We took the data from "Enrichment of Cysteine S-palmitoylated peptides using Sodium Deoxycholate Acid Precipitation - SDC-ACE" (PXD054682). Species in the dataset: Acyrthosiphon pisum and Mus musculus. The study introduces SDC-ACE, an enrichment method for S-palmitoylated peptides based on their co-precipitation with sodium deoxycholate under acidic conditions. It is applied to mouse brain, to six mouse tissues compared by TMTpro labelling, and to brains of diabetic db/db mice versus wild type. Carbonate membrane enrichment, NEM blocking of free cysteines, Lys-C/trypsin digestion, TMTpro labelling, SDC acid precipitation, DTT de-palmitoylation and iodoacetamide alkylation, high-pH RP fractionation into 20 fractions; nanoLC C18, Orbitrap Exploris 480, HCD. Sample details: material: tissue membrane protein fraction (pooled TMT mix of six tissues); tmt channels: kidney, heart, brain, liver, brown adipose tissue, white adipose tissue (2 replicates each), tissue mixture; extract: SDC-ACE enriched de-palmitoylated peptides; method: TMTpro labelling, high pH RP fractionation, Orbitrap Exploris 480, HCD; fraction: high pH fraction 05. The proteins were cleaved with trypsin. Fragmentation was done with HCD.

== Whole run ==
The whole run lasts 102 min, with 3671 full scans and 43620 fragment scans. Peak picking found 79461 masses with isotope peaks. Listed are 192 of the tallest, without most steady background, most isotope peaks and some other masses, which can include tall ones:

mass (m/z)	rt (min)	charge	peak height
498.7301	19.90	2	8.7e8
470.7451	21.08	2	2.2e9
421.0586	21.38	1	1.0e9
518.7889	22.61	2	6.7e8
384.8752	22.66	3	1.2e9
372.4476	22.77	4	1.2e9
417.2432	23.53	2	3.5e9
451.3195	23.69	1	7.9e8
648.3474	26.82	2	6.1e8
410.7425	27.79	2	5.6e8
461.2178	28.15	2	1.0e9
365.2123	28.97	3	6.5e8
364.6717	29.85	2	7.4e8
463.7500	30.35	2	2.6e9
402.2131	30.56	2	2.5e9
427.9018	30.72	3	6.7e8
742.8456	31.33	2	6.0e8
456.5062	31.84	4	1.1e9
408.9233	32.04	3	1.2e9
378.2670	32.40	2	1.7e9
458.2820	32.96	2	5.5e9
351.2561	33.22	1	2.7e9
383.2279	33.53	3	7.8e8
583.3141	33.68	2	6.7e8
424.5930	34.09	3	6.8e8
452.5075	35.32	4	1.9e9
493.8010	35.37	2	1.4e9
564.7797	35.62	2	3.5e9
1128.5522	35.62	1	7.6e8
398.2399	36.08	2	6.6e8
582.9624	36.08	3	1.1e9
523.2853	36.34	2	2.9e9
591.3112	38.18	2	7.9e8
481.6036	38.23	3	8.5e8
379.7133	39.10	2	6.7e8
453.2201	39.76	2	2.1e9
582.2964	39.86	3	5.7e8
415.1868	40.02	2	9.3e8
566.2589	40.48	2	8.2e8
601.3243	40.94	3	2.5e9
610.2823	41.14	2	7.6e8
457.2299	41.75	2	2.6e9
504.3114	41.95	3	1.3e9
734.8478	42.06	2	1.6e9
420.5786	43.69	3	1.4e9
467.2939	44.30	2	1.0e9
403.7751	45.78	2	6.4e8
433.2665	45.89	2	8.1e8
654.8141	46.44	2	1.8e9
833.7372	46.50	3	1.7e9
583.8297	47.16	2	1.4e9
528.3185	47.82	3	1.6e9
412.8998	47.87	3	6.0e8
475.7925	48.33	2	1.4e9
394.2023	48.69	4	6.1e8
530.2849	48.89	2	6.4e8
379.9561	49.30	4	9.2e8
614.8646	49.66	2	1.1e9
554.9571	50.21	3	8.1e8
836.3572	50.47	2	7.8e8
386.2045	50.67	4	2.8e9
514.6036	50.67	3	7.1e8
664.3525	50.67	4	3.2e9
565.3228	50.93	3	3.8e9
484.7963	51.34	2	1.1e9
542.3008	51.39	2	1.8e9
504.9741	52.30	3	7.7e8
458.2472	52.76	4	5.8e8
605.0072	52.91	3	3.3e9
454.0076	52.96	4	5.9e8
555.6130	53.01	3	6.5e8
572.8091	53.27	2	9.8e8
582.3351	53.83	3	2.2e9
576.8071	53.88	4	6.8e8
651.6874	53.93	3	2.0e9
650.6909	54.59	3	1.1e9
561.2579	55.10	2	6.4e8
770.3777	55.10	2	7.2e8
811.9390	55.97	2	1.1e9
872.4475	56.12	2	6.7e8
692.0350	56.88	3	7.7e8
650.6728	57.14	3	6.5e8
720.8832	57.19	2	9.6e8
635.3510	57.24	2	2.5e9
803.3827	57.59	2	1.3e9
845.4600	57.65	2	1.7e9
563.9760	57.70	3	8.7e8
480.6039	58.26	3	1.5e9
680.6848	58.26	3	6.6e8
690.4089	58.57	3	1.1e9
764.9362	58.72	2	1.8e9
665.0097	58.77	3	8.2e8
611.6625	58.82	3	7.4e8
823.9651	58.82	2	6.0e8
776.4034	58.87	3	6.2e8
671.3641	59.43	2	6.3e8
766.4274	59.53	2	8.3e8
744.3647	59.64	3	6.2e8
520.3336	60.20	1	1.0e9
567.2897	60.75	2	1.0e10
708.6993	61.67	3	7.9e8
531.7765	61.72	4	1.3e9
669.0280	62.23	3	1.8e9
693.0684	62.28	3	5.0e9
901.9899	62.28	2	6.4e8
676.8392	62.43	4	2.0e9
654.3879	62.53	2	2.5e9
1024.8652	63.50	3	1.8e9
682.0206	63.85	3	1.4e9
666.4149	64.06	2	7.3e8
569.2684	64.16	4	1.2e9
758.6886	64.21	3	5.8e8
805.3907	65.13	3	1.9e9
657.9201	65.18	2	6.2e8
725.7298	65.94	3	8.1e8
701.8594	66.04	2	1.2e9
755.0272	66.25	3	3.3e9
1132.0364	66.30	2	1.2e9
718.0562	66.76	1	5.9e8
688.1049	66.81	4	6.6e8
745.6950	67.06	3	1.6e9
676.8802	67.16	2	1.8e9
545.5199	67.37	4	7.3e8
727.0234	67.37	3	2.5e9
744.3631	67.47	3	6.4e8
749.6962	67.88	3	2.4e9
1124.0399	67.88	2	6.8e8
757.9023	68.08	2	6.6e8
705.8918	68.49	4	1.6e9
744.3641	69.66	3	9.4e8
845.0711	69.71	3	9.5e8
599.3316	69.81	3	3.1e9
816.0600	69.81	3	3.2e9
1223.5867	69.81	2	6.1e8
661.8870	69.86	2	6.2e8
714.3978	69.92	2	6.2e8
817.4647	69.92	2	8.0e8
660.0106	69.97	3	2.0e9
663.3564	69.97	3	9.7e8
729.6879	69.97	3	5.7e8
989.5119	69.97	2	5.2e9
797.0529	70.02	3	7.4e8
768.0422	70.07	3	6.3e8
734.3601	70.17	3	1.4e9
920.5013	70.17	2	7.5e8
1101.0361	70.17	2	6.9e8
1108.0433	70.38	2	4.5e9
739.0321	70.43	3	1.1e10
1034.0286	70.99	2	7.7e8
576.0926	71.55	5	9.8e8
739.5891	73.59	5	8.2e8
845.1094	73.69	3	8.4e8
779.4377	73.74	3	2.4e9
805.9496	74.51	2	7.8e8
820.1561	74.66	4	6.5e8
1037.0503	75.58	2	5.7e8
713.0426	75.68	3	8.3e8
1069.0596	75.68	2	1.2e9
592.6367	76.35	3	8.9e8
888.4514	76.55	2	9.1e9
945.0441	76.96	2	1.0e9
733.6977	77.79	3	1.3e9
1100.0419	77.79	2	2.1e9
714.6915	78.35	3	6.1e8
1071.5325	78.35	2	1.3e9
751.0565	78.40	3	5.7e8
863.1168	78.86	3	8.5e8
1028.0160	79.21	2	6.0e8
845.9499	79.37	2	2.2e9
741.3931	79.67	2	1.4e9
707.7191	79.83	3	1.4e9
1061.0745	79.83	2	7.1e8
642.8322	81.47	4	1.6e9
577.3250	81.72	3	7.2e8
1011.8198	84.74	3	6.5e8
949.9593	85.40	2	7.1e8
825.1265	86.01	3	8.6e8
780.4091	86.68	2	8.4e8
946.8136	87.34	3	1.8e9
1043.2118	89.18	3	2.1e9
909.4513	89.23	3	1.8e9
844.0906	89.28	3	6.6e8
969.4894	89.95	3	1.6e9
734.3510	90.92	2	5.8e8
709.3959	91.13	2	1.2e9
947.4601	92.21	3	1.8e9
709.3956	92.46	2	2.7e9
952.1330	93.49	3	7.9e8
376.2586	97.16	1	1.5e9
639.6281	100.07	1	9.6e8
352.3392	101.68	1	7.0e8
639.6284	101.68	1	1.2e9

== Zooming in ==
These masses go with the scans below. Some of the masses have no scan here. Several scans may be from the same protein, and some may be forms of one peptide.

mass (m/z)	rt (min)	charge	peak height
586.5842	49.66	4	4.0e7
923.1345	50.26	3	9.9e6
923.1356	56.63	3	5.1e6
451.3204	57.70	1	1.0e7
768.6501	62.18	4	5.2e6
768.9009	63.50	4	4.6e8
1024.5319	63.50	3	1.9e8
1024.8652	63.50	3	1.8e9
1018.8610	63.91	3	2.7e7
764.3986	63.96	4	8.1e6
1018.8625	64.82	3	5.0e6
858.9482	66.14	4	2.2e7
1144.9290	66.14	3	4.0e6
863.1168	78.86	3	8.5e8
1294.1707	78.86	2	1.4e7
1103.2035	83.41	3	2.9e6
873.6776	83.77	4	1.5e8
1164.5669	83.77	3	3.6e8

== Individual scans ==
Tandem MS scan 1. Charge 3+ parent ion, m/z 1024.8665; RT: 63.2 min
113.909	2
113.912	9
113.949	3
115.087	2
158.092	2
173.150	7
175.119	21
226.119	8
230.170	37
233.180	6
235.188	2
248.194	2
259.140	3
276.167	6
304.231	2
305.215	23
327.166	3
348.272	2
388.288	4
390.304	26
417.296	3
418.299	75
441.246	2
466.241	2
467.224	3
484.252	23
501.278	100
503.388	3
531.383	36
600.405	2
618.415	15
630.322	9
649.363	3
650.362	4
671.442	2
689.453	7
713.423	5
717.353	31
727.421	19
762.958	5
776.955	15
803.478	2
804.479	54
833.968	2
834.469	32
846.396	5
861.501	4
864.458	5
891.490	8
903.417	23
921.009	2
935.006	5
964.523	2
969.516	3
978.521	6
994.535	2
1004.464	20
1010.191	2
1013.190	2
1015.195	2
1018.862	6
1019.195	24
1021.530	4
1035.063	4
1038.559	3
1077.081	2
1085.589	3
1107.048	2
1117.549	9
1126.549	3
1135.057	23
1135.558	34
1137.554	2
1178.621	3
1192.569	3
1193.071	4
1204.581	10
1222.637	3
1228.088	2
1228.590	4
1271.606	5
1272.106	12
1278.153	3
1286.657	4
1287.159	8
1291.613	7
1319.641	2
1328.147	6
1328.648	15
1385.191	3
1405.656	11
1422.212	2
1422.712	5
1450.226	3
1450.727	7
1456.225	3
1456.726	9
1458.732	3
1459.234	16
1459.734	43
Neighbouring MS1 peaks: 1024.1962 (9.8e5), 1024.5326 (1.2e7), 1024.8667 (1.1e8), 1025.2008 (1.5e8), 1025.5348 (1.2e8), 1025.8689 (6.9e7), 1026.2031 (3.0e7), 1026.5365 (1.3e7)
Marked peaks: y1-NH3 158.092, y1 175.119, int PQ 226.119, y2-NH3 259.140, y2 276.167, cleaved tag 305.215, int PQT 327.166, a1 390.304, b1 418.299, y4-NH3 484.252, y4 501.278, a2 503.388, b2 531.383, b3-H2O 600.405, b3 618.415, y5 630.322, int GC(+57.02)K(+304.21) 650.362, b4-H2O 671.442, b4 689.453, y6 717.353, b8^2+ 727.421, b9^2+ 776.955, b5 804.479, b10^2+ 834.469, y7 846.396, b6 861.501, b11^2+ 891.490, y8 903.417, b12^2+ 935.006, b13-H2O^2+ 969.516, b13^2+ 978.521, y9 1004.464, parent-H2O^3+ 1018.862, parent-NH3^3+ 1019.195, b7 1021.530, b14^2+ 1035.063, b15-NH3^2+ 1077.081, b15^2+ 1085.589, y10 1117.549, y18-NH3^2+ 1126.549, y18^2+ 1135.057, y18^2+ M+1 1135.558, b17^2+ 1178.621, y19^2+ 1192.569, y19^2+ M+1 1193.071, y11 1204.581, y20^2+ 1228.088, y20^2+ M+1 1228.590, y21^2+ 1271.606, y21^2+ M+1 1272.106, b19-NH3^2+ 1278.153, b19^2+ 1286.657, b19^2+ M+1 1287.159, y12 1291.613, y22-NH3^2+ 1319.641, y22^2+ 1328.147, y22^2+ M+1 1328.648, y13 1405.656
Top candidate: (+304.21)-IISAN(+0.98)GC(+57.02)K(+304.21)VDNSSLTGESEPQTR (confidence 99%)
Protein: Sodium/potassium-transporting ATPase subunit alpha-1 (Atp1a1, Q8VDN2)

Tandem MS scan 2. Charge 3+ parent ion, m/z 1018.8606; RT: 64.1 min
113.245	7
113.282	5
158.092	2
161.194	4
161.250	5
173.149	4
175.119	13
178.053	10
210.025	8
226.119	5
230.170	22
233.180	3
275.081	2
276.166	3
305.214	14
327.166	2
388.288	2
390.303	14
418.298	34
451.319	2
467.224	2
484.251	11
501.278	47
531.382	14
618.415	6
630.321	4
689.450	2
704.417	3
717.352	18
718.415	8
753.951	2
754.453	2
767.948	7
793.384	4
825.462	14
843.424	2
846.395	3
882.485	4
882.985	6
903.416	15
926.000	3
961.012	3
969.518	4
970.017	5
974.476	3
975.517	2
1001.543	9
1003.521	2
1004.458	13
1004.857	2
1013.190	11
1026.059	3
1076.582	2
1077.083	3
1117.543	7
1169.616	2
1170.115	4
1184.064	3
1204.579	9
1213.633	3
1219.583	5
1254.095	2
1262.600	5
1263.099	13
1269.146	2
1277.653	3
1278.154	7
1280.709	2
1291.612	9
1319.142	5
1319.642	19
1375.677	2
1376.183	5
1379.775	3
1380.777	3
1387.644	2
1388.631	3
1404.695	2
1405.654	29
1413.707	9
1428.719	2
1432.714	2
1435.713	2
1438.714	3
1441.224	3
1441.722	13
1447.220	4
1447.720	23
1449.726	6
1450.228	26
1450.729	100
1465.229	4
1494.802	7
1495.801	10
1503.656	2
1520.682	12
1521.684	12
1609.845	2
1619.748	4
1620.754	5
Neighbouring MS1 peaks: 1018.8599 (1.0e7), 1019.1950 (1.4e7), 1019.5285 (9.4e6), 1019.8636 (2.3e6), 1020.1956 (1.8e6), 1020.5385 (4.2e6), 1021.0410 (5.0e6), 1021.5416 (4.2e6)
Relative to scan 1, the neutral mass is about 18.02 Da lighter. Shared peaks include that scan's y6, y7, y8, y9, y10, y11, y12 and y13. Moved by the same mass, divided by the ion's charge: scan 1's b7 to 1003.521, b8^2+ to 718.415, b9^2+ to 767.948, b10^2+ to 825.462, b11^2+ to 882.485.
Marked peaks: y1-NH3 158.092, y1 175.119, int PQ 226.119, y2 276.166, cleaved tag 305.214, int PQT 327.166, a1 390.303, b1 418.298, y4-NH3 484.251, y4 501.278, b2 531.382, b3 618.415, y5 630.321, b4 689.450, y6 717.352, b8^2+ 718.415, b9^2+ 767.948, b10^2+ 825.462, y7 846.395, b11^2+ 882.485, b11^2+ M+1 882.985, y8 903.416, b12^2+ 926.000, b13^2+ 969.518, b13^2+ M+1 970.017, b7 1003.521, y9 1004.458, parent-NH3^3+ 1013.190, b14^2+ 1026.059, b15^2+ 1076.582, b15^2+ M+1 1077.083, y10 1117.543, b17^2+ 1169.616, b17^2+ M+1 1170.115, y11 1204.579, y21-NH3^2+ 1254.095, y21^2+ 1262.600, y21^2+ M+1 1263.099, b19-NH3^2+ 1269.146, b19^2+ 1277.653, b19^2+ M+1 1278.154, y12 1291.612, y22^2+ 1319.142, y13-H2O 1387.644, y13-NH3 1388.631, y13 1405.654, y14-NH3 1503.656, y14 1520.682, y14 M+1 1521.684, y15 1619.748, y15 M+1 1620.754
Top candidate: (+304.21)-IISAN(-17.03)GC(+57.02)K(+304.21)VDNSSLTGESEPQTR (confidence 75%); none of these (confidence 25%)
Protein: Sodium/potassium-transporting ATPase subunit alpha-1 (Atp1a1, Q8VDN2), if the peptide is right

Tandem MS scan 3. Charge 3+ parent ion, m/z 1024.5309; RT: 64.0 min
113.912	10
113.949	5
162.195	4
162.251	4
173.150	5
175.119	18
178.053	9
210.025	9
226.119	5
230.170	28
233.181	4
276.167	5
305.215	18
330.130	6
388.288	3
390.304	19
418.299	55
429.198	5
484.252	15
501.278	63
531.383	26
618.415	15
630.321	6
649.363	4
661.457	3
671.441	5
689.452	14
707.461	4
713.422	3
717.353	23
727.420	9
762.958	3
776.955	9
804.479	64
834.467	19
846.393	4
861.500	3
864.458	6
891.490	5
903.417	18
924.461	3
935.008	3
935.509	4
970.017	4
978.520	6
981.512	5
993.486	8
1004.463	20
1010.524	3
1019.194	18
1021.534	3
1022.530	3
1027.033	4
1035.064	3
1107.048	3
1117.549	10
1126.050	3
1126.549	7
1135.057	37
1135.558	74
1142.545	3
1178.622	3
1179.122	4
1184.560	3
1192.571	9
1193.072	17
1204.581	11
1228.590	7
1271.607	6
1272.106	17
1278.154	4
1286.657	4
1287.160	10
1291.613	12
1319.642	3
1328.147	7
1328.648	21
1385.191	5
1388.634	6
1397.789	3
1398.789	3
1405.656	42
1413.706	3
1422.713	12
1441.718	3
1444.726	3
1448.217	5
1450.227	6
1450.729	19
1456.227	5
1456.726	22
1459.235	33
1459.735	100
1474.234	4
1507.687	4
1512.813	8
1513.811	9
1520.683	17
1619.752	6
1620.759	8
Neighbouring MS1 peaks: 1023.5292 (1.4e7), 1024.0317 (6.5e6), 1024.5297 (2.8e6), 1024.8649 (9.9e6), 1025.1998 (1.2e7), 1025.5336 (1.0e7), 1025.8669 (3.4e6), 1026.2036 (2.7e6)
Against scan 1, this peptide measures about 1.01 Da lighter. Recurring here: scan 1's y7, y8, y9, y10, y11, y12, y13 and y18^2+.
Marked peaks: y1 175.119, y2 276.167, cleaved tag 305.215, a1 390.304, b1 418.299, y4-NH3 484.252, y4 501.278, b2 531.383, b3 618.415, y5 630.321, a4 661.457, b4-H2O 671.441, b4 689.452, y6 717.353, y7 846.393, y8 903.417, y9 1004.463, y10 1117.549, y18-H2O^2+ 1126.050, y18-NH3^2+ 1126.549, y18^2+ 1135.057, y18^2+ M+1 1135.558, y11 1204.581, y12 1291.613, y13-NH3 1388.634, y13 1405.656, y14 1520.683, y15 1619.752, y15 M+1 1620.759
Top candidate: (+304.21)-IISANGC(+57.02)K(+304.21)VDNSSLTGESEPQTR (confidence 90%)
Protein: Sodium/potassium-transporting ATPase subunit alpha-1 (Atp1a1, Q8VDN2)

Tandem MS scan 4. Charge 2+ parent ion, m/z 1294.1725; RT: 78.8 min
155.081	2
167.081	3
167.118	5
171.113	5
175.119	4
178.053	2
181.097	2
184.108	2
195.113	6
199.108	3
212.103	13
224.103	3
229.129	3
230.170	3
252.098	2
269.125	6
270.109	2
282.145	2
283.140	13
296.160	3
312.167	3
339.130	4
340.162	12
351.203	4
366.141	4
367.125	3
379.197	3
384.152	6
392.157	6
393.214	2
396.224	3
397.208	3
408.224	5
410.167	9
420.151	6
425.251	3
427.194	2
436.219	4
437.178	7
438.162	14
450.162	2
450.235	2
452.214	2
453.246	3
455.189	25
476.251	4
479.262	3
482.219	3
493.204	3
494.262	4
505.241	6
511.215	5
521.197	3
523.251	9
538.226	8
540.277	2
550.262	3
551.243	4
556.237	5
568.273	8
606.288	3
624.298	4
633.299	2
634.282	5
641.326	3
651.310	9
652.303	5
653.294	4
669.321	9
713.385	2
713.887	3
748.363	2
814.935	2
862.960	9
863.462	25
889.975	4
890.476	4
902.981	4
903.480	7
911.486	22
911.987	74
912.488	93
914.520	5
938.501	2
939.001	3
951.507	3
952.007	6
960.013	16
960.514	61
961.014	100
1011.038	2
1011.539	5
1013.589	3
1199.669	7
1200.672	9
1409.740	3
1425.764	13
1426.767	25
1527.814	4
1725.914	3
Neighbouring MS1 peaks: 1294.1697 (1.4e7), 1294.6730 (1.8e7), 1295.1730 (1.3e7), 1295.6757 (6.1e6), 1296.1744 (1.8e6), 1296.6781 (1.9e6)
Marked peaks: y1 175.119, b3-H2O 252.098, int GPN 269.125, b3 270.109, int PNA 283.140, int TPP 296.160, int GPNA 340.162, b4-H2O 366.141, b4-NH3 367.125, b4 384.152, int TPPP 393.214, int PNAL 396.224, int PPTT 397.208, a5 427.194, b5-H2O 437.178, b5-NH3 438.162, b5 455.189, y3 482.219, int PPPTT 494.262, a6 540.277, b6-H2O 550.262, b6-NH3 551.243, b6 568.273, a7 641.326, b7-H2O 651.310, b7 669.321, b8-H2O 748.363, y11^2+ 862.960, y12-NH3^2+ 902.981, y12-NH3^2+ M+1 903.480, y12^2+ 911.486, y4 914.520, y13-NH3^2+ 951.507, y13-NH3^2+ M+1 952.007, y13^2+ 960.013, y5 1013.589, y6 1199.669, y6 M+1 1200.672, y8 1425.764
Top candidate: DGPNALTPPPTTPEWVK(+304.21)FC(+57.02)R (confidence 99%)
Protein: Sodium/potassium-transporting ATPase subunit alpha-1 (Atp1a1, Q8VDN2) (or a close relative)

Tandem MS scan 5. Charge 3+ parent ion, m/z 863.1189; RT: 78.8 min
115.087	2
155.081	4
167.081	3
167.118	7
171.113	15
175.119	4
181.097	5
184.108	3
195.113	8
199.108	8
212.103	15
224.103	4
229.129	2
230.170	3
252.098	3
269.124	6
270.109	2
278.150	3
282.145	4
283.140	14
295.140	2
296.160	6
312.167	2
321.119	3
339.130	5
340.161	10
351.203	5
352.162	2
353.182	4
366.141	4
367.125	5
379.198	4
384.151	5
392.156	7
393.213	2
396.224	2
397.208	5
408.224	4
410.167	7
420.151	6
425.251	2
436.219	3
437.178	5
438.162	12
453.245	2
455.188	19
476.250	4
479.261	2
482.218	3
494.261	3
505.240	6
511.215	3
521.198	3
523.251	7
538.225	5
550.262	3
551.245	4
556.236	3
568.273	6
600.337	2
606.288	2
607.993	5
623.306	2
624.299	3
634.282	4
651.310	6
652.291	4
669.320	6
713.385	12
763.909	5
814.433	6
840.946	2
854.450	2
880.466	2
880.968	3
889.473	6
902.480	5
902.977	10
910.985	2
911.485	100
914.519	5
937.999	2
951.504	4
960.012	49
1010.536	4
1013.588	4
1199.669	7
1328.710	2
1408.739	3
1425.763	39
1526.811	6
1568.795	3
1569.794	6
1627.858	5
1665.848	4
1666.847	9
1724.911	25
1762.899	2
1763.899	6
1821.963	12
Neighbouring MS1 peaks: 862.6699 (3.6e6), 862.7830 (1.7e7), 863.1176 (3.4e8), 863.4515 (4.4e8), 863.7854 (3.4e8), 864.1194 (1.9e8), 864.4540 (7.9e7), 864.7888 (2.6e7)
Same neutral mass as scan 4, in a different charge state and at about the same time. The peaks in common include that scan's y1, y3, y4, y5, y6, y8, y12^2+ and y13^2+.
Marked peaks: int GP 155.081, int PP-CO 167.118, int TP-CO 171.113, y1 175.119, int TP-H2O 181.097, int PN-CO 184.108, int PP 195.113, int TP 199.108, int PN 212.103, b3-H2O 252.098, int GPN 269.124, b3 270.109, int TPP-H2O 278.150, int PNA 283.140, int TPP 296.160, int GPNA 340.161, b4-H2O 366.141, b4-NH3 367.125, b4 384.151, int TPPP 393.213, int PNAL 396.224, int PPTT 397.208, b5-H2O 437.178, b5-NH3 438.162, b5 455.188, y3 482.218, int PPPTT 494.261, b6-H2O 550.262, b6-NH3 551.245, b6 568.273, y6^2+ 600.337, int PPTTPE 623.306, b7-H2O 651.310, b7-NH3 652.291, b7 669.320, y8^2+ 713.385, y9^2+ 763.909, y10^2+ 814.433, y11-NH3^2+ 854.450, y12-H2O^2+ 902.480, y12-NH3^2+ 902.977, y12^2+ 911.485, y4 914.519, y13-NH3^2+ 951.504, y13^2+ 960.012, y14^2+ 1010.536, y5 1013.588, y6 1199.669, y7 1328.710, y8-NH3 1408.739, y8 1425.763, y9 1526.811, y10 1627.858, y11 1724.911, y12 1821.963
Top candidate: DGPNALTPPPTTPEWVK(+304.21)FC(+57.02)R (confidence 99%)
Protein: Sodium/potassium-transporting ATPase subunit alpha-1 (Atp1a1, Q8VDN2) (or a close relative)

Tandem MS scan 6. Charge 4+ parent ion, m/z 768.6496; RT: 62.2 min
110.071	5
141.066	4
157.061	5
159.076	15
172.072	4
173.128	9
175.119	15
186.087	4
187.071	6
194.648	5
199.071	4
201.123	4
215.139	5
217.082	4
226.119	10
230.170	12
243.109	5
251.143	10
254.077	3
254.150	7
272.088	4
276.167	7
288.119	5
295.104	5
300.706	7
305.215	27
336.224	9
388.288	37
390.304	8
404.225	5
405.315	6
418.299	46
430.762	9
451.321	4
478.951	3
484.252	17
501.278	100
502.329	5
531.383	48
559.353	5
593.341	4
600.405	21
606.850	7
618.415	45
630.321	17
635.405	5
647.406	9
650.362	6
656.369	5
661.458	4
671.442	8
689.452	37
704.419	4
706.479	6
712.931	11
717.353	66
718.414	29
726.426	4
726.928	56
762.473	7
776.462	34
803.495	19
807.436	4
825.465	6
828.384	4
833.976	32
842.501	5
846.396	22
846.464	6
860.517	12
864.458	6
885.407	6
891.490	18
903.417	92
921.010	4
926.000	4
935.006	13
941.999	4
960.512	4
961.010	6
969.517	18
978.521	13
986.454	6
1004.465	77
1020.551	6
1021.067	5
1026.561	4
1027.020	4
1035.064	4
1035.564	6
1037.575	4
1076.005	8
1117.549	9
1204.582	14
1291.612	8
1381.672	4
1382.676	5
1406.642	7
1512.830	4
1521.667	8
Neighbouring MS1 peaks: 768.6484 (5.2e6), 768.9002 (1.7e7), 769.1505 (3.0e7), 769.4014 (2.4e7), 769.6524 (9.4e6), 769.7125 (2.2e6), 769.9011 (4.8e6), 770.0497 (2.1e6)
Same neutral mass as scan 3, in a different charge state, but 2 min earlier. Shared peaks include scan 3's y5, y6, y7, y8, y9, y10, y11 and y12.
Marked peaks: int SA-H2O 141.066, int SA 159.076, int NG 172.072, int IS-CO 173.128, y1 175.119, int AN 186.087, int GE 187.071, int ES-H2O 199.071, int IS 201.123, int LT 215.139, int ES 217.082, int PQ 226.119, int ANG 243.109, y4^2+ 251.143, y2 276.167, int TGE 288.119, cleaved tag 305.215, a1 390.304, y3 404.225, b1 418.299, y4-NH3 484.252, y4 501.278, b2 531.383, int C(+57.02)K(+304.21) 593.341, b3-H2O 600.405, b3 618.415, y5 630.321, int K(+304.21)VD 647.406, int GC(+57.02)K(+304.21) 650.362, a4 661.458, b4-H2O 671.442, b4 689.452, y6 717.353, b8-NH3^2+ 718.414, b8^2+ 726.928, b9^2+ 776.462, b5 803.495, int C(+57.02)K(+304.21)VD 807.436, b10-NH3^2+ 825.465, y7-H2O 828.384, b10^2+ 833.976, b6-H2O 842.501, y7 846.396, b6 860.517, y8-H2O 885.407, y8 903.417, b12-NH3^2+ 926.000, b13-NH3^2+ 969.517, y9-H2O 986.454, y9 1004.465, b7 1020.551, y10 1117.549, y11 1204.582, y12 1291.612
Top candidate: (+304.21)-IISANGC(+57.02)K(+304.21)VDNSSLTGESEPQTR (confidence 90%)
Protein: Sodium/potassium-transporting ATPase subunit alpha-1 (Atp1a1, Q8VDN2)

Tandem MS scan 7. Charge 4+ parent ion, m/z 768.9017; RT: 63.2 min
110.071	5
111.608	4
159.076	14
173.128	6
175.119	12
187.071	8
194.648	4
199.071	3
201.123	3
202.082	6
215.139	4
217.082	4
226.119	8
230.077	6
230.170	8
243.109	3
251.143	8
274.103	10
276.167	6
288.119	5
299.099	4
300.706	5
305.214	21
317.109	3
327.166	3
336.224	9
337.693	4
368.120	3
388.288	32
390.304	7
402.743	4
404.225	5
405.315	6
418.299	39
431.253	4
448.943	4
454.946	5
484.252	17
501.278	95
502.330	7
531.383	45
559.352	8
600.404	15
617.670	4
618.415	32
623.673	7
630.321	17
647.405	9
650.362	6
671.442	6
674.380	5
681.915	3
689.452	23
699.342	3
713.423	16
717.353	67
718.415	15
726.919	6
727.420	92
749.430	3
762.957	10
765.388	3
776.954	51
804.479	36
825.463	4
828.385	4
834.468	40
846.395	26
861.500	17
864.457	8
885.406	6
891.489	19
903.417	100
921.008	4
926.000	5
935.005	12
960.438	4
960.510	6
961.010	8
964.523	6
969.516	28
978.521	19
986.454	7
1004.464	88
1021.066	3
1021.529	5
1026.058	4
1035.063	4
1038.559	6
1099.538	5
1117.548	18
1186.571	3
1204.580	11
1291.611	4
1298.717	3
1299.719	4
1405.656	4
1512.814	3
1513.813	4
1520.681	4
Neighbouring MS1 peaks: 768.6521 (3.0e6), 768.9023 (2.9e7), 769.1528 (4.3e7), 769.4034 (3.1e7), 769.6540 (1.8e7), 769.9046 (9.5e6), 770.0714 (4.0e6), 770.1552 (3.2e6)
The same neutral mass as scan 1, at another charge and at about the same time. Shared peaks include scan 1's y6, y7, y8, y9, y10, y11, y12 and y13.
Marked peaks: int SA 159.076, int IS-CO 173.128, y1 175.119, int AN(+0.98) 187.071, int ES-H2O 199.071, int IS 201.123, int NS 202.082, int LT 215.139, int ES 217.082, int PQ 226.119, int DN 230.077, y4^2+ 251.143, int SAN(+0.98) 274.103, y2 276.167, int TGE 288.119, int DNS-H2O 299.099, cleaved tag 305.214, int DNS 317.109, int PQT 327.166, a1 390.304, y3 404.225, b1 418.299, y4-NH3 484.252, y4 501.278, b2 531.383, b3-H2O 600.404, b3 618.415, y5 630.321, int K(+304.21)VD 647.405, int GC(+57.02)K(+304.21) 650.362, b4-H2O 671.442, b4 689.452, y6-H2O 699.342, y6 717.353, b8-H2O^2+ 718.415, b8^2+ 727.420, int GC(+57.02)K(+304.21)V 749.430, int N(+0.98)GC(+57.02)K(+304.21) 765.388, b9^2+ 776.954, b5 804.479, b10-H2O^2+ 825.463, y7-H2O 828.385, b10^2+ 834.468, y7 846.395, b6 861.500, y8-H2O 885.406, b11^2+ 891.489, y8 903.417, b12-H2O^2+ 926.000, b12^2+ 935.005, b13-H2O^2+ 969.516, b13^2+ 978.521, y9-H2O 986.454, y9 1004.464, b7 1021.529, b14-H2O^2+ 1026.058, b14^2+ 1035.063, y10-H2O 1099.538, y10 1117.548, y11-H2O 1186.571, y11 1204.580, y12 1291.611, y13 1405.656, y14 1520.681
Top candidate: (+304.21)-IISAN(+0.98)GC(+57.02)K(+304.21)VDNSSLTGESEPQTR (confidence 99%)
Protein: Sodium/potassium-transporting ATPase subunit alpha-1 (Atp1a1, Q8VDN2)

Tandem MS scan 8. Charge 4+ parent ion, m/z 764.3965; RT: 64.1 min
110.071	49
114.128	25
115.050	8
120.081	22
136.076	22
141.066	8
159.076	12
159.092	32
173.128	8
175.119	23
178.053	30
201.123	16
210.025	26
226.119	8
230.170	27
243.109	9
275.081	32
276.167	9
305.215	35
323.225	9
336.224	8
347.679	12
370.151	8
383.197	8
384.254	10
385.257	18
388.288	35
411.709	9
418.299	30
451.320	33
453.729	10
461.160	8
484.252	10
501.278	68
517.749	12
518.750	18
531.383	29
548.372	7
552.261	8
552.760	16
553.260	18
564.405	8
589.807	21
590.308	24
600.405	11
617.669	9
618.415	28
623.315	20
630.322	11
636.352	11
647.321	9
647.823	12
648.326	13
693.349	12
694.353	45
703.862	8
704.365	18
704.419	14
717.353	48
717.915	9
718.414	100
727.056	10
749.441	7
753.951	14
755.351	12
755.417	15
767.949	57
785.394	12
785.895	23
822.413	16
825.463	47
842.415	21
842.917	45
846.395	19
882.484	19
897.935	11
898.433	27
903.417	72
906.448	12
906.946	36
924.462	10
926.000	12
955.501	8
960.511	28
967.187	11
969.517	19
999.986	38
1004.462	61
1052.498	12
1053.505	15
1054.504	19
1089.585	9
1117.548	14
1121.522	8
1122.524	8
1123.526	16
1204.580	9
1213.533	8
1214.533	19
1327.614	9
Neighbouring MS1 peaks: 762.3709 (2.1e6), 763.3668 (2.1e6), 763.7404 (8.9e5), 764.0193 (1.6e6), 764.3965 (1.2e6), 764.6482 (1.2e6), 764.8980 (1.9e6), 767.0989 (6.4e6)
Against scan 6, the neutral mass is about 17.01 Da lighter. Recurring here: scan 6's y4, y5, y6, y7, y8, y9, y10 and y11. Moved by the same mass, divided by the ion's charge: scan 6's b8^2+ to 718.414, b9^2+ to 767.949, b10^2+ to 825.463.
Marked peaks: y1 175.119, y2 276.167, cleaved tag 305.215, b1 418.299, y4-NH3 484.252, y4 501.278, b2 531.383, b3-H2O 600.405, b3 618.415, y5 630.322, y6 717.353, b8^2+ 718.414, b9^2+ 767.949, b10^2+ 825.463, y7 846.395, b11^2+ 882.484, y8 903.417, b12^2+ 926.000, b13-H2O^2+ 960.511, b13^2+ 969.517, y9 1004.462, y10 1117.548, y11 1204.580
Top candidate: (+304.21)-IISAN(-17.03)GC(+57.02)K(+304.21)VDNSSLTGESEPQTR (confidence 70%); none of these (confidence 30%)
Protein: Sodium/potassium-transporting ATPase subunit alpha-1 (Atp1a1, Q8VDN2), if the peptide is right

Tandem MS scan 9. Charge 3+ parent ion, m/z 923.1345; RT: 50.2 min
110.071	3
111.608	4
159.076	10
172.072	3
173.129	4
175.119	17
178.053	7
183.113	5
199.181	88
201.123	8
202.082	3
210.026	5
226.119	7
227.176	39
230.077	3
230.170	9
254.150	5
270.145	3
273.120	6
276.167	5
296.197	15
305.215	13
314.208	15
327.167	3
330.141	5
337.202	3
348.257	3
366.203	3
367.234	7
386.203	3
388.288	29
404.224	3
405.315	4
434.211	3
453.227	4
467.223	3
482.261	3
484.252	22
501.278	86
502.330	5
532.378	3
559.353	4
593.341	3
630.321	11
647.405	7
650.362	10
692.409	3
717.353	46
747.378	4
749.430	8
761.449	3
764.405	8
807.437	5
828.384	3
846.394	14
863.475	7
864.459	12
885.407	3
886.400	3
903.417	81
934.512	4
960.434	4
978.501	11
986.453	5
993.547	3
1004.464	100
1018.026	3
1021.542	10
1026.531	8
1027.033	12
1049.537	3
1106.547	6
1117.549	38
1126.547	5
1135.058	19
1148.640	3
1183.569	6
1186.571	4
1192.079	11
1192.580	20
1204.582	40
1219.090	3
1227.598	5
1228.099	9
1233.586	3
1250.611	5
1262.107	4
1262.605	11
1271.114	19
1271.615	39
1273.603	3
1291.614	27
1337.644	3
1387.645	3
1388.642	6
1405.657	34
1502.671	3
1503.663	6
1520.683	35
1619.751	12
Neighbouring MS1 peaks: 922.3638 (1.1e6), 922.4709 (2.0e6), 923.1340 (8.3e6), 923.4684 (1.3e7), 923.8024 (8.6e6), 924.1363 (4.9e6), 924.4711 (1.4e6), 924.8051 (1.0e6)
Compared with scan 6, the neutral mass is about 304.19 Da lighter. Recurring here: that scan's y5, y6, y7, y8, y9, y10, y11 and y12.
Marked peaks: int SA 159.076, int NG 172.072, int IS-CO 173.129, y1 175.119, int IS-H2O 183.113, a2 199.181, int IS 201.123, int NS 202.082, int PQ 226.119, b2 227.176, int DN 230.077, int SAN 273.120, y2 276.167, b3-H2O 296.197, cleaved tag 305.215, b3 314.208, int PQT 327.167, int SANG 330.141, b4-H2O 367.234, int ISAN 386.203, y3 404.224, b5-NH3 482.261, y4-NH3 484.252, y4 501.278, int K(+304.21)V 532.378, int C(+57.02)K(+304.21) 593.341, y5 630.321, int K(+304.21)VD 647.405, int GC(+57.02)K(+304.21) 650.362, int C(+57.02)K(+304.21)V 692.409, y6 717.353, int GC(+57.02)K(+304.21)V 749.430, int K(+304.21)VDN 761.449, int NGC(+57.02)K(+304.21) 764.405, int C(+57.02)K(+304.21)VD 807.437, y7-H2O 828.384, y7 846.394, y8-H2O 885.407, y8 903.417, y9-H2O 986.453, y9 1004.464, y16-NH3^2+ 1018.026, y16^2+ 1026.531, y16^2+ M+1 1027.033, y17^2+ 1106.547, y10 1117.549, y18-NH3^2+ 1126.547, y18^2+ 1135.058, b8 1148.640, y19-NH3^2+ 1183.569, y11-H2O 1186.571, y19^2+ 1192.079, y19^2+ M+1 1192.580, y11 1204.582, y20-NH3^2+ 1219.090, y20^2+ 1227.598, y20^2+ M+1 1228.099, y21-H2O^2+ 1262.107, y21-NH3^2+ 1262.605, y21^2+ 1271.114, y21^2+ M+1 1271.615, y12-H2O 1273.603, y12 1291.614, y13-H2O 1387.645, y13-NH3 1388.642, y13 1405.657, y14-H2O 1502.671, y14-NH3 1503.663, y14 1520.683, y15 1619.751
Top candidate: IISANGC(+57.02)K(+304.21)VDNSSLTGESEPQTR (confidence 99%)
Protein: Sodium/potassium-transporting ATPase subunit alpha-1 (Atp1a1, Q8VDN2)

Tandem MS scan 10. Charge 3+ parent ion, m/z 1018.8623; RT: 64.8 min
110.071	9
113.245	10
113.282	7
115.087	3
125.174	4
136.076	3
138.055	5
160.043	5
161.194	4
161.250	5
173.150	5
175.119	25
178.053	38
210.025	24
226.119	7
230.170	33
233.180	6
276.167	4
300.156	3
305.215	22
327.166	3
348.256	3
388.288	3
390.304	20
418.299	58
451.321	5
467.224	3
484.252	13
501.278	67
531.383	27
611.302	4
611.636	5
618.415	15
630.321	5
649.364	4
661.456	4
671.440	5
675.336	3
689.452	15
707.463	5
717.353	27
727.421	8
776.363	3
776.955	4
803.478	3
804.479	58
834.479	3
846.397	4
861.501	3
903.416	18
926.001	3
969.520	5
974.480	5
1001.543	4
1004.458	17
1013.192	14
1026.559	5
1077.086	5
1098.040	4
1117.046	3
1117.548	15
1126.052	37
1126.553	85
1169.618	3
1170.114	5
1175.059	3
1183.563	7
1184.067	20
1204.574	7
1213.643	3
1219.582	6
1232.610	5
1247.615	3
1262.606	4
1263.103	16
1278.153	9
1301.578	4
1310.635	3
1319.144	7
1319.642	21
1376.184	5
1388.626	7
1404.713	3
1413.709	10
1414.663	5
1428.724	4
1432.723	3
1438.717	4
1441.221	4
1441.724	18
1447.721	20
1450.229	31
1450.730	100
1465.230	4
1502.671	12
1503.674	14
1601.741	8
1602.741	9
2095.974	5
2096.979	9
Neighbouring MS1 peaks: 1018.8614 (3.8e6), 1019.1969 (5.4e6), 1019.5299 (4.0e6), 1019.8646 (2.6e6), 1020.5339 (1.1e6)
Against scan 6, the neutral mass is about 17.00 Da lighter. Recurring here: scan 6's y4, y5, y6, y7, y8, y9, y10 and y11.
Marked peaks: y1 175.119, int PQ 226.119, y2 276.167, cleaved tag 305.215, int PQT 327.166, a1 390.304, b1 418.299, y4-NH3 484.252, y4 501.278, b2 531.383, b3 618.415, y5 630.321, a4 661.456, b4-H2O 671.440, b4 689.452, y6 717.353, y7 846.397, y8 903.416, b12^2+ 926.001, b13^2+ 969.520, y9 1004.458, parent-NH3^3+ 1013.192, y17^2+ 1098.040, y10 1117.548, y18^2+ 1126.553, b17^2+ 1169.618, b17^2+ M+1 1170.114, y19-NH3^2+ 1175.059, y19^2+ 1183.563, y11 1204.574, y21^2+ 1262.606, y22-NH3^2+ 1310.635, y22^2+ 1319.144, y13 1388.626, y15 1602.741
Top candidate: (+304.21)-IISANGC(+57.02)K(+304.21)VDN(-17.03)SSLTGESEPQTR (confidence 70%); none of these (confidence 30%)
Protein: Sodium/potassium-transporting ATPase subunit alpha-1 (Atp1a1, Q8VDN2), if the peptide is right

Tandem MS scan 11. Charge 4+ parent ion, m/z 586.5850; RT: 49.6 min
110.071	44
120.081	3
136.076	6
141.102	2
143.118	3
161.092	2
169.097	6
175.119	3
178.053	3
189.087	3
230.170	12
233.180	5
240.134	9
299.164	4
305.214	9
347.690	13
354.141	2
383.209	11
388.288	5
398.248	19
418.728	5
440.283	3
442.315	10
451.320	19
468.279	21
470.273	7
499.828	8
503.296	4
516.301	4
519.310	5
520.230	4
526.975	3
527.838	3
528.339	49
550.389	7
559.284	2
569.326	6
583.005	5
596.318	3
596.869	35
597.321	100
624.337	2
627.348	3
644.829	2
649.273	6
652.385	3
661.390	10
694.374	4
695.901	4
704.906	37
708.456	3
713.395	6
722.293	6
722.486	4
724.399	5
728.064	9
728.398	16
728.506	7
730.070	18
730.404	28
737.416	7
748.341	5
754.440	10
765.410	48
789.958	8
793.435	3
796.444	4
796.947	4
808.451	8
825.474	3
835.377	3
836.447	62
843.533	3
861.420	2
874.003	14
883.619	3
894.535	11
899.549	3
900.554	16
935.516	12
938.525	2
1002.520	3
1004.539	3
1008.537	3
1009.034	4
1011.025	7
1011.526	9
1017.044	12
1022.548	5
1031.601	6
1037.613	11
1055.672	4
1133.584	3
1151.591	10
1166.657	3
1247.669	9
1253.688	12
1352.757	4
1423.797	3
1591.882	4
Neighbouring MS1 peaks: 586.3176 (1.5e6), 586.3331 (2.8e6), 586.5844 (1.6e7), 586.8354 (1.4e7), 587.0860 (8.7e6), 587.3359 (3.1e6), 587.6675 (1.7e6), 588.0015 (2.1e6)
Marked peaks: imm. H 110.071, imm. Y 136.076, int PA-CO 141.102, int PA 169.097, int PAA 240.134, cleaved tag 305.214, int SEH 354.141, y5^3+ 398.248, a1 440.283, y2^2+ 442.315, y1 451.320, b1 468.279, y7^3+ 470.273, y3^2+ 499.828, y8^3+ 503.296, y9^3+ 526.975, y4^2+ 528.339, a2 569.326, y11^3+ 583.005, y5^2+ 596.869, b2 597.321, b9^2+ 644.829, y6-H2O^2+ 652.385, y6^2+ 661.390, b3 694.374, y7-H2O^2+ 695.901, y7^2+ 704.906, a4 737.416, y8^2+ 754.440, b4 765.410, y9^2+ 789.958, a5 808.451, y10^2+ 825.474, b5 836.447, y11^2+ 874.003, y2 883.619, b6 935.516, y12^2+ 938.525, b7-H2O 1004.539, b7 1022.548, y4 1055.672, b8-H2O 1133.584, b8 1151.591
Top candidate: (+304.21)-YEPAAVSEHGDK(+304.21)K(+304.21) (confidence 99%)
Protein: Sodium/potassium-transporting ATPase subunit alpha-1 (Atp1a1, Q8VDN2)

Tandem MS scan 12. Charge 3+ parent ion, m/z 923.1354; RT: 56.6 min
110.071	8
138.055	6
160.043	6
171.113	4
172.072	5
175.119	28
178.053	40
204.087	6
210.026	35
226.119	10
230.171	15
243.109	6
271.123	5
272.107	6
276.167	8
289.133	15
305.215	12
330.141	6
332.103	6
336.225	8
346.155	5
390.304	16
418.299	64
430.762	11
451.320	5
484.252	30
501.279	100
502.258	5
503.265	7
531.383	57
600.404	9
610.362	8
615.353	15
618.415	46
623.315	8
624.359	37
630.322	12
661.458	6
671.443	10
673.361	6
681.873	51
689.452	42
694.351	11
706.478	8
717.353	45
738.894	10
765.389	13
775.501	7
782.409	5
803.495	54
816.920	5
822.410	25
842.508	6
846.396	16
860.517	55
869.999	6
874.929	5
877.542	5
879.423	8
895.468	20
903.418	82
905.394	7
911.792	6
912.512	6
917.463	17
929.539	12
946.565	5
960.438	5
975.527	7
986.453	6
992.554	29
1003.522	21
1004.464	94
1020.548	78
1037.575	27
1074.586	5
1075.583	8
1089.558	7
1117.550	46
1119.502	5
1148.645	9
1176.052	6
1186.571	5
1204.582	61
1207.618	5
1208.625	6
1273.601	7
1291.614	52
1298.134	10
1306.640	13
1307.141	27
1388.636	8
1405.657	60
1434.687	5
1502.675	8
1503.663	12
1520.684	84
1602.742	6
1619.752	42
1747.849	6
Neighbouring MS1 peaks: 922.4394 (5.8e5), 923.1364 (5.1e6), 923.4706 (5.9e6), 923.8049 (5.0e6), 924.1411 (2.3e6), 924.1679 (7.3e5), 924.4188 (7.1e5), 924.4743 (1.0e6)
The same precursor as scan 9, but 6 min later. Recurring here: that scan's y8, y9, y10, y11, y12, y13, y14 and y15.
Marked peaks: int NG 172.072, y1 175.119, int PQ 226.119, int ANG 243.109, y2 276.167, cleaved tag 305.215, int SANG 330.141, int NGC(+57.02) 332.103, y4-NH3 484.252, y4 501.279, b9-H2O^2+ 615.353, b9^2+ 624.359, y5 630.322, b10-NH3^2+ 673.361, b10^2+ 681.873, y6 717.353, b11^2+ 738.894, b12^2+ 782.409, b13-H2O^2+ 816.920, y7 846.396, y8 903.418, parent-NH3^3+ 917.463, y9-H2O 986.453, y9 1004.464, y10 1117.550, b8 1148.645, y11-H2O 1186.571, y11 1204.582, y12-H2O 1273.601, y12 1291.614, y13-NH3 1388.636, y13 1405.657, y14-H2O 1502.675, y14-NH3 1503.663, y14 1520.684, y15 1619.752
Top candidate: IISANGC(+57.02)K(+304.21)VDNSSLTGESEPQTR (confidence 99%)
Protein: Sodium/potassium-transporting ATPase subunit alpha-1 (Atp1a1, Q8VDN2)

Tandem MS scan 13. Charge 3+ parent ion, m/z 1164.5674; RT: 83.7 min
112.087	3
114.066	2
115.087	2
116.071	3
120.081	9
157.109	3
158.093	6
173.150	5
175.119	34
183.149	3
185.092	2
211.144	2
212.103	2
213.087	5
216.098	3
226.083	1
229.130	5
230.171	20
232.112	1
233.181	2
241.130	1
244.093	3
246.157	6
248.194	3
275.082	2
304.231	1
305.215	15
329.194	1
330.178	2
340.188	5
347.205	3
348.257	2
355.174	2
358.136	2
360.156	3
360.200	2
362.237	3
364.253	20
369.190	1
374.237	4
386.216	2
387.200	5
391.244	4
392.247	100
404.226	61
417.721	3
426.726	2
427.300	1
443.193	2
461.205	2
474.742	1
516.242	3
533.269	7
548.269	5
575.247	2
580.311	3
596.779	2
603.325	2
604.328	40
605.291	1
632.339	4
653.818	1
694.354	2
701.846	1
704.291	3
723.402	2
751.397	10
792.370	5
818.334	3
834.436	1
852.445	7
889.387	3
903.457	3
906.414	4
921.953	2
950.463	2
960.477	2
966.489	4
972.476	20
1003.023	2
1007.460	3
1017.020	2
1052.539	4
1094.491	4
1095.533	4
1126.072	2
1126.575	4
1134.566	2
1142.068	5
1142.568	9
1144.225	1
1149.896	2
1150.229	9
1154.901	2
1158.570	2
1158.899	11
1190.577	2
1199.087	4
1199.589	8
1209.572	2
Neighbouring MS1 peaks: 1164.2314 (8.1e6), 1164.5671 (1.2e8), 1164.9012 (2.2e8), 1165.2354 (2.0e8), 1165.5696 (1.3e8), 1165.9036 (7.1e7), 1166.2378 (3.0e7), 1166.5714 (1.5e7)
Marked peaks: imm. R-NH3 112.087, imm. F 120.081, y1-H2O 157.109, y1-NH3 158.093, y1 175.119, int PL-CO 183.149, int PD-CO 185.092, int PL 211.144, int NP 212.103, int PD 213.087, int TN 216.098, int NE-H2O 226.083, y2-NH3 229.130, int NE 244.093, y2 246.157, int NC(+57.02) 275.082, cleaved tag 305.215, y3-H2O 329.194, y3-NH3 330.178, int PLE 340.188, y3 347.205, int NEN 358.136, int PDF 360.156, a1 364.253, y4-H2O 386.216, y4-NH3 387.200, b1 392.247, y4 404.226, int PDFT 461.205, y5-NH3 516.242, y5 533.269, int PDFTN 575.247, b3 604.328, y6 632.339, int PDFTNE 704.291, a4 723.402, b4 751.397, y7 792.370, b5-H2O 834.436, b5 852.445, y8-NH3 889.387, b13^2+ 903.457, y8 906.414, y16^2+ 921.953, b14^2+ 960.477, b6 966.489, y17^2+ 972.476, y9 1007.460, b15^2+ 1017.020, b16^2+ 1052.539, y10 1094.491, b7 1095.533, b17^2+ 1126.072, b17^2+ M+1 1126.575, y20^2+ 1142.068, y20^2+ M+1 1142.568, parent-H2O^3+ 1158.570, parent-NH3^3+ 1158.899, y21^2+ 1199.087, y21^2+ M+1 1199.589, b8 1209.572
Top candidate: (+304.21)-SPDFTNENPLETRNIAFFSTNC(+57.02)VEGTAR (confidence 99%)
Protein: Sodium/potassium-transporting ATPase subunit alpha-1 (Atp1a1, Q8VDN2)

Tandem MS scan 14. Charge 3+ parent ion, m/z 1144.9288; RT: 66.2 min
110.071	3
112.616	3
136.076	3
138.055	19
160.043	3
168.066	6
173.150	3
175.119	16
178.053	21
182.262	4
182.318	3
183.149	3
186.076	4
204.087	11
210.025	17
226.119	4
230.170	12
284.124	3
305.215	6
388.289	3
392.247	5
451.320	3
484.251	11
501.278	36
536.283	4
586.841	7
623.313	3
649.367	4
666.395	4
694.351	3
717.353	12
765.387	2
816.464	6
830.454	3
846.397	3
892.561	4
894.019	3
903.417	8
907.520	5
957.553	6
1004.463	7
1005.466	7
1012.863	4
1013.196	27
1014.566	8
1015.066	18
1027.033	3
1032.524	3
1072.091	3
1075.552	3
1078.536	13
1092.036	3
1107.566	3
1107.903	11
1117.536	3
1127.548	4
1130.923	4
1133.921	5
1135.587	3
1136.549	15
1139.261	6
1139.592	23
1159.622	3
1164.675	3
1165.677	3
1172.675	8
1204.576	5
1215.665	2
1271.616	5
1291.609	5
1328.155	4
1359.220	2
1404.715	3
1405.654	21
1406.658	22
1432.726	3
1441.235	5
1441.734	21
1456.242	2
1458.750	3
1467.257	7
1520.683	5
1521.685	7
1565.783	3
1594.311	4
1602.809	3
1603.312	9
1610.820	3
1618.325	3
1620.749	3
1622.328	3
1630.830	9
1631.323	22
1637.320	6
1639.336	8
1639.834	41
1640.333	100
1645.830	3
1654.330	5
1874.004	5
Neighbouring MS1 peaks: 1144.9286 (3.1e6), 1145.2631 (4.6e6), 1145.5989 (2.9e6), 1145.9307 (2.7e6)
Relative to scan 3, this peptide measures about 361.19 Da heavier. Shared peaks include that scan's y6, y7, y8, y9, y11, y12, y13 and y14. Moved by the same mass: that scan's b2 to 892.561 (b8 here).
Marked peaks: y1 175.119, a2 183.149, int PAD 284.124, cleaved tag 305.215, y4-NH3 484.251, y4 501.278, b6-NH3 649.367, b6 666.395, y6 717.353, y7 846.397, b8 892.561, y8 903.417, b14^2+ 907.520, y9 1004.463, y9 M+1 1005.466, b16^2+ 1014.566, b16^2+ M+1 1015.066, parent-NH3^3+ 1139.261, b11 1164.675, b11 M+1 1165.677, y11 1204.576, y12 1291.609, y13 1405.654, y13 M+1 1406.658, y14 1520.683, y14 M+1 1521.685, y27-H2O^2+ 1602.809, y27-NH3^2+ 1603.312
Top candidate: IPADLRIISANGC(+57.02)K(+304.21)VDNSSLTGESEPQTR (confidence 99%)
Protein: Sodium/potassium-transporting ATPase subunit alpha-1 (Atp1a1, Q8VDN2)

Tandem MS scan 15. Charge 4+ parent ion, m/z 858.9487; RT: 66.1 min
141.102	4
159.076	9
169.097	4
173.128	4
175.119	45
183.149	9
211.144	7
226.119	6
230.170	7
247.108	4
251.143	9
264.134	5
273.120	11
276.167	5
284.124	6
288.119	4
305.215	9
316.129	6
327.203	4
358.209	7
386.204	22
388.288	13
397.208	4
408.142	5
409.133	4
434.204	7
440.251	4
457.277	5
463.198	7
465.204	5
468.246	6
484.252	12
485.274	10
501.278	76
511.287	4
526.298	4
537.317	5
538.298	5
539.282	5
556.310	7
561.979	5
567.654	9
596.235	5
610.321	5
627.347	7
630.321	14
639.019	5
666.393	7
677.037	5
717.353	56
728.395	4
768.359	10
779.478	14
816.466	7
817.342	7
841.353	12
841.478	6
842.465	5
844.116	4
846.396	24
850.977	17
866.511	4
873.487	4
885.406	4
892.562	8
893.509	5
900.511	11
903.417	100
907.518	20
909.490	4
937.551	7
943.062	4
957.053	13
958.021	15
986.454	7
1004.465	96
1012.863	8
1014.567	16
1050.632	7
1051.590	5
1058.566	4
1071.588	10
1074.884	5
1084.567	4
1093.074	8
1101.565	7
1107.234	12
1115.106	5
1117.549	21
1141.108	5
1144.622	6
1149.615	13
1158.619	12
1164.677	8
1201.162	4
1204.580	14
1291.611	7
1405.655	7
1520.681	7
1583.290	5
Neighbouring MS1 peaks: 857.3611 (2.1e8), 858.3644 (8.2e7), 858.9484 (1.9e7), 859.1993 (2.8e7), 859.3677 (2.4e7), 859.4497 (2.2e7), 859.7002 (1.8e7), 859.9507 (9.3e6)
Same neutral mass as scan 14, in a different charge state and at about the same time. Shared peaks include that scan's y6, y7, y8, y9, y11, y12, y13 and y14.
Marked peaks: int PA-CO 141.102, int SA 159.076, int PA 169.097, y1 175.119, a2 183.149, b2 211.144, int PQ 226.119, y4^2+ 251.143, int SAN 273.120, y2 276.167, int PAD 284.124, int TGE 288.119, cleaved tag 305.215, int ISAN 386.204, b4 397.208, y4-NH3 484.252, y4 501.278, y5 630.321, b6 666.393, y6 717.353, b7 779.478, y7 846.396, y8-H2O 885.406, b8 892.562, y8 903.417, b14^2+ 907.518, b15^2+ 957.053, y9-H2O 986.454, y9 1004.465, y25^3+ 1012.863, b16^2+ 1014.567, b10 1050.632, b17^2+ 1071.588, y27^3+ 1074.884, y28^3+ 1107.234, b18^2+ 1115.106, y10 1117.549, b19-H2O^2+ 1149.615, b19^2+ 1158.619, b11 1164.677, y11 1204.580, y12 1291.611, y13 1405.655, y14 1520.681
Top candidate: IPADLRIISANGC(+57.02)K(+304.21)VDNSSLTGESEPQTR (confidence 99%)
Protein: Sodium/potassium-transporting ATPase subunit alpha-1 (Atp1a1, Q8VDN2)

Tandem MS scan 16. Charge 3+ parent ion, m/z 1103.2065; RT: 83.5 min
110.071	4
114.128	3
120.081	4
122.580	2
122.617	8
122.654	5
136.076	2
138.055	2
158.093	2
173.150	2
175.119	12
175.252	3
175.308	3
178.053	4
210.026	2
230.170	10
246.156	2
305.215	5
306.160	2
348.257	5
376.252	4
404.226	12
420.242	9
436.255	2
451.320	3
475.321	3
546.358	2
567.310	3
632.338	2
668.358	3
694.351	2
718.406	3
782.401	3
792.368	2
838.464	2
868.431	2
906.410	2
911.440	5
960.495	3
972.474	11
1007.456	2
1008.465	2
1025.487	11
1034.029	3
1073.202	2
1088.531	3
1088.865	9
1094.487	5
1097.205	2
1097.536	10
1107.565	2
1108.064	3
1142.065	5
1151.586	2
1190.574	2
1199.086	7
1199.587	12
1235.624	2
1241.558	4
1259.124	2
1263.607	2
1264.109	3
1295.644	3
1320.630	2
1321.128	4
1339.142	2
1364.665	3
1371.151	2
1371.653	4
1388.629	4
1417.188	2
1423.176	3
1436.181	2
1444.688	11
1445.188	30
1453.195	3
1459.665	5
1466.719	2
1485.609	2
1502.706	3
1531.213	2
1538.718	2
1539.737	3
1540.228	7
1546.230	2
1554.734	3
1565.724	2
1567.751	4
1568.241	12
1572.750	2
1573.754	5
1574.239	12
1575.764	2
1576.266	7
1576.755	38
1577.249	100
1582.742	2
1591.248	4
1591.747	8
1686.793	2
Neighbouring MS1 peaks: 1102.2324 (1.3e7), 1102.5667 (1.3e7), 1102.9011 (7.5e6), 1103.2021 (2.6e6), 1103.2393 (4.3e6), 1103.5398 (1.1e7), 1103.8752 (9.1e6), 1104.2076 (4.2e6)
Relative to scan 13, this peptide measures about 184.08 Da lighter. The peaks in common include scan 13's y6, y7, y8, y9, y10, y17^2+, y20^2+ and y21^2+. Moved by the same mass: scan 13's b3 to 420.242 (b1 here), b4 to 567.310 (b2 here), b5 to 668.358 (b3 here), b6 to 782.401 (b4 here), b7 to 911.440 (b5 here).
Marked peaks: imm. F 120.081, y1-NH3 158.093, y1 175.119, y2 246.156, cleaved tag 305.215, y4 404.226, b1 420.242, b2 567.310, y6 632.338, b3 668.358, b4 782.401, y7 792.368, b12^2+ 868.431, y8 906.410, b5 911.440, b14^2+ 960.495, y17^2+ 972.474, y9 1007.456, b6-NH3 1008.465, b6 1025.487, b15^2+ 1034.029, y10 1094.487, parent-H2O^3+ 1097.205, parent-NH3^3+ 1097.536, b16^2+ 1107.565, b16^2+ M+1 1108.064, y20^2+ 1142.065, y21-NH3^2+ 1190.574, y21^2+ 1199.086, y21^2+ M+1 1199.587, b8 1235.624, y11 1241.558, y22^2+ 1263.607, y22^2+ M+1 1264.109, y23^2+ 1320.630, y23^2+ M+1 1321.128, b9 1364.665, y24^2+ 1371.151, y24^2+ M+1 1371.653, y12 1388.629, y25-NH3^2+ 1436.181, y25^2+ 1444.688, y25^2+ M+1 1445.188, y13 1459.665, y14-H2O 1554.734, y14 1572.750, y15 1686.793
Top candidate: (+304.21)-DFTNENPLETRNIAFFSTNC(+57.02)VEGTAR (confidence 99%)
Protein: Sodium/potassium-transporting ATPase subunit alpha-1 (Atp1a1, Q8VDN2)

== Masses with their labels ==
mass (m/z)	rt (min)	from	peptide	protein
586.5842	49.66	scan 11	(+304.21)-YEPAAVSEHGDK(+304.21)K(+304.21)	Atp1a1
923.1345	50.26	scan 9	IISANGC(+57.02)K(+304.21)VDNSSLTGESEPQTR	Atp1a1
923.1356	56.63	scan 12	IISANGC(+57.02)K(+304.21)VDNSSLTGESEPQTR	Atp1a1
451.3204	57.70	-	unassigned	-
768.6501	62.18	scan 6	(+304.21)-IISANGC(+57.02)K(+304.21)VDNSSLTGESEPQTR	Atp1a1
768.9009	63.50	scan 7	(+304.21)-IISAN(+0.98)GC(+57.02)K(+304.21)VDNSSLTGESEPQTR	Atp1a1
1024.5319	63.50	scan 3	(+304.21)-IISANGC(+57.02)K(+304.21)VDNSSLTGESEPQTR	Atp1a1
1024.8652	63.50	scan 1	(+304.21)-IISAN(+0.98)GC(+57.02)K(+304.21)VDNSSLTGESEPQTR	Atp1a1
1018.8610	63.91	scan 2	(+304.21)-IISAN(-17.03)GC(+57.02)K(+304.21)VDNSSLTGESEPQTR (uncertain)	Atp1a1, if the peptide is right
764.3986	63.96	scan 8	(+304.21)-IISAN(-17.03)GC(+57.02)K(+304.21)VDNSSLTGESEPQTR (uncertain)	Atp1a1, if the peptide is right
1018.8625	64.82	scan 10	(+304.21)-IISANGC(+57.02)K(+304.21)VDN(-17.03)SSLTGESEPQTR (uncertain)	Atp1a1, if the peptide is right
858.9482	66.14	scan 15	IPADLRIISANGC(+57.02)K(+304.21)VDNSSLTGESEPQTR	Atp1a1
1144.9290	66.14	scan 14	IPADLRIISANGC(+57.02)K(+304.21)VDNSSLTGESEPQTR	Atp1a1
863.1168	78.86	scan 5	DGPNALTPPPTTPEWVK(+304.21)FC(+57.02)R	Atp1a1 (or a close relative)
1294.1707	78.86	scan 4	DGPNALTPPPTTPEWVK(+304.21)FC(+57.02)R	Atp1a1 (or a close relative)
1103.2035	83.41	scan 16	(+304.21)-DFTNENPLETRNIAFFSTNC(+57.02)VEGTAR	Atp1a1
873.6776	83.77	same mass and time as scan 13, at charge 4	(+304.21)-SPDFTNENPLETRNIAFFSTNC(+57.02)VEGTAR	Atp1a1
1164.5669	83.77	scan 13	(+304.21)-SPDFTNENPLETRNIAFFSTNC(+57.02)VEGTAR	Atp1a1

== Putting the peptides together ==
- Scans 1, 3, 4, 5, 6, 7, 9, 11, 12, 13, 14, 15 and 16: 6 peptides of Sodium/potassium-transporting ATPase subunit alpha-1 (Atp1a1, Q8VDN2). These scans cover residues 10-22, 75-94 and 199-255 of its 1023 residues. 1 of the peptides could also come from a close relative. Scans 2, 8 and 10 may belong here too.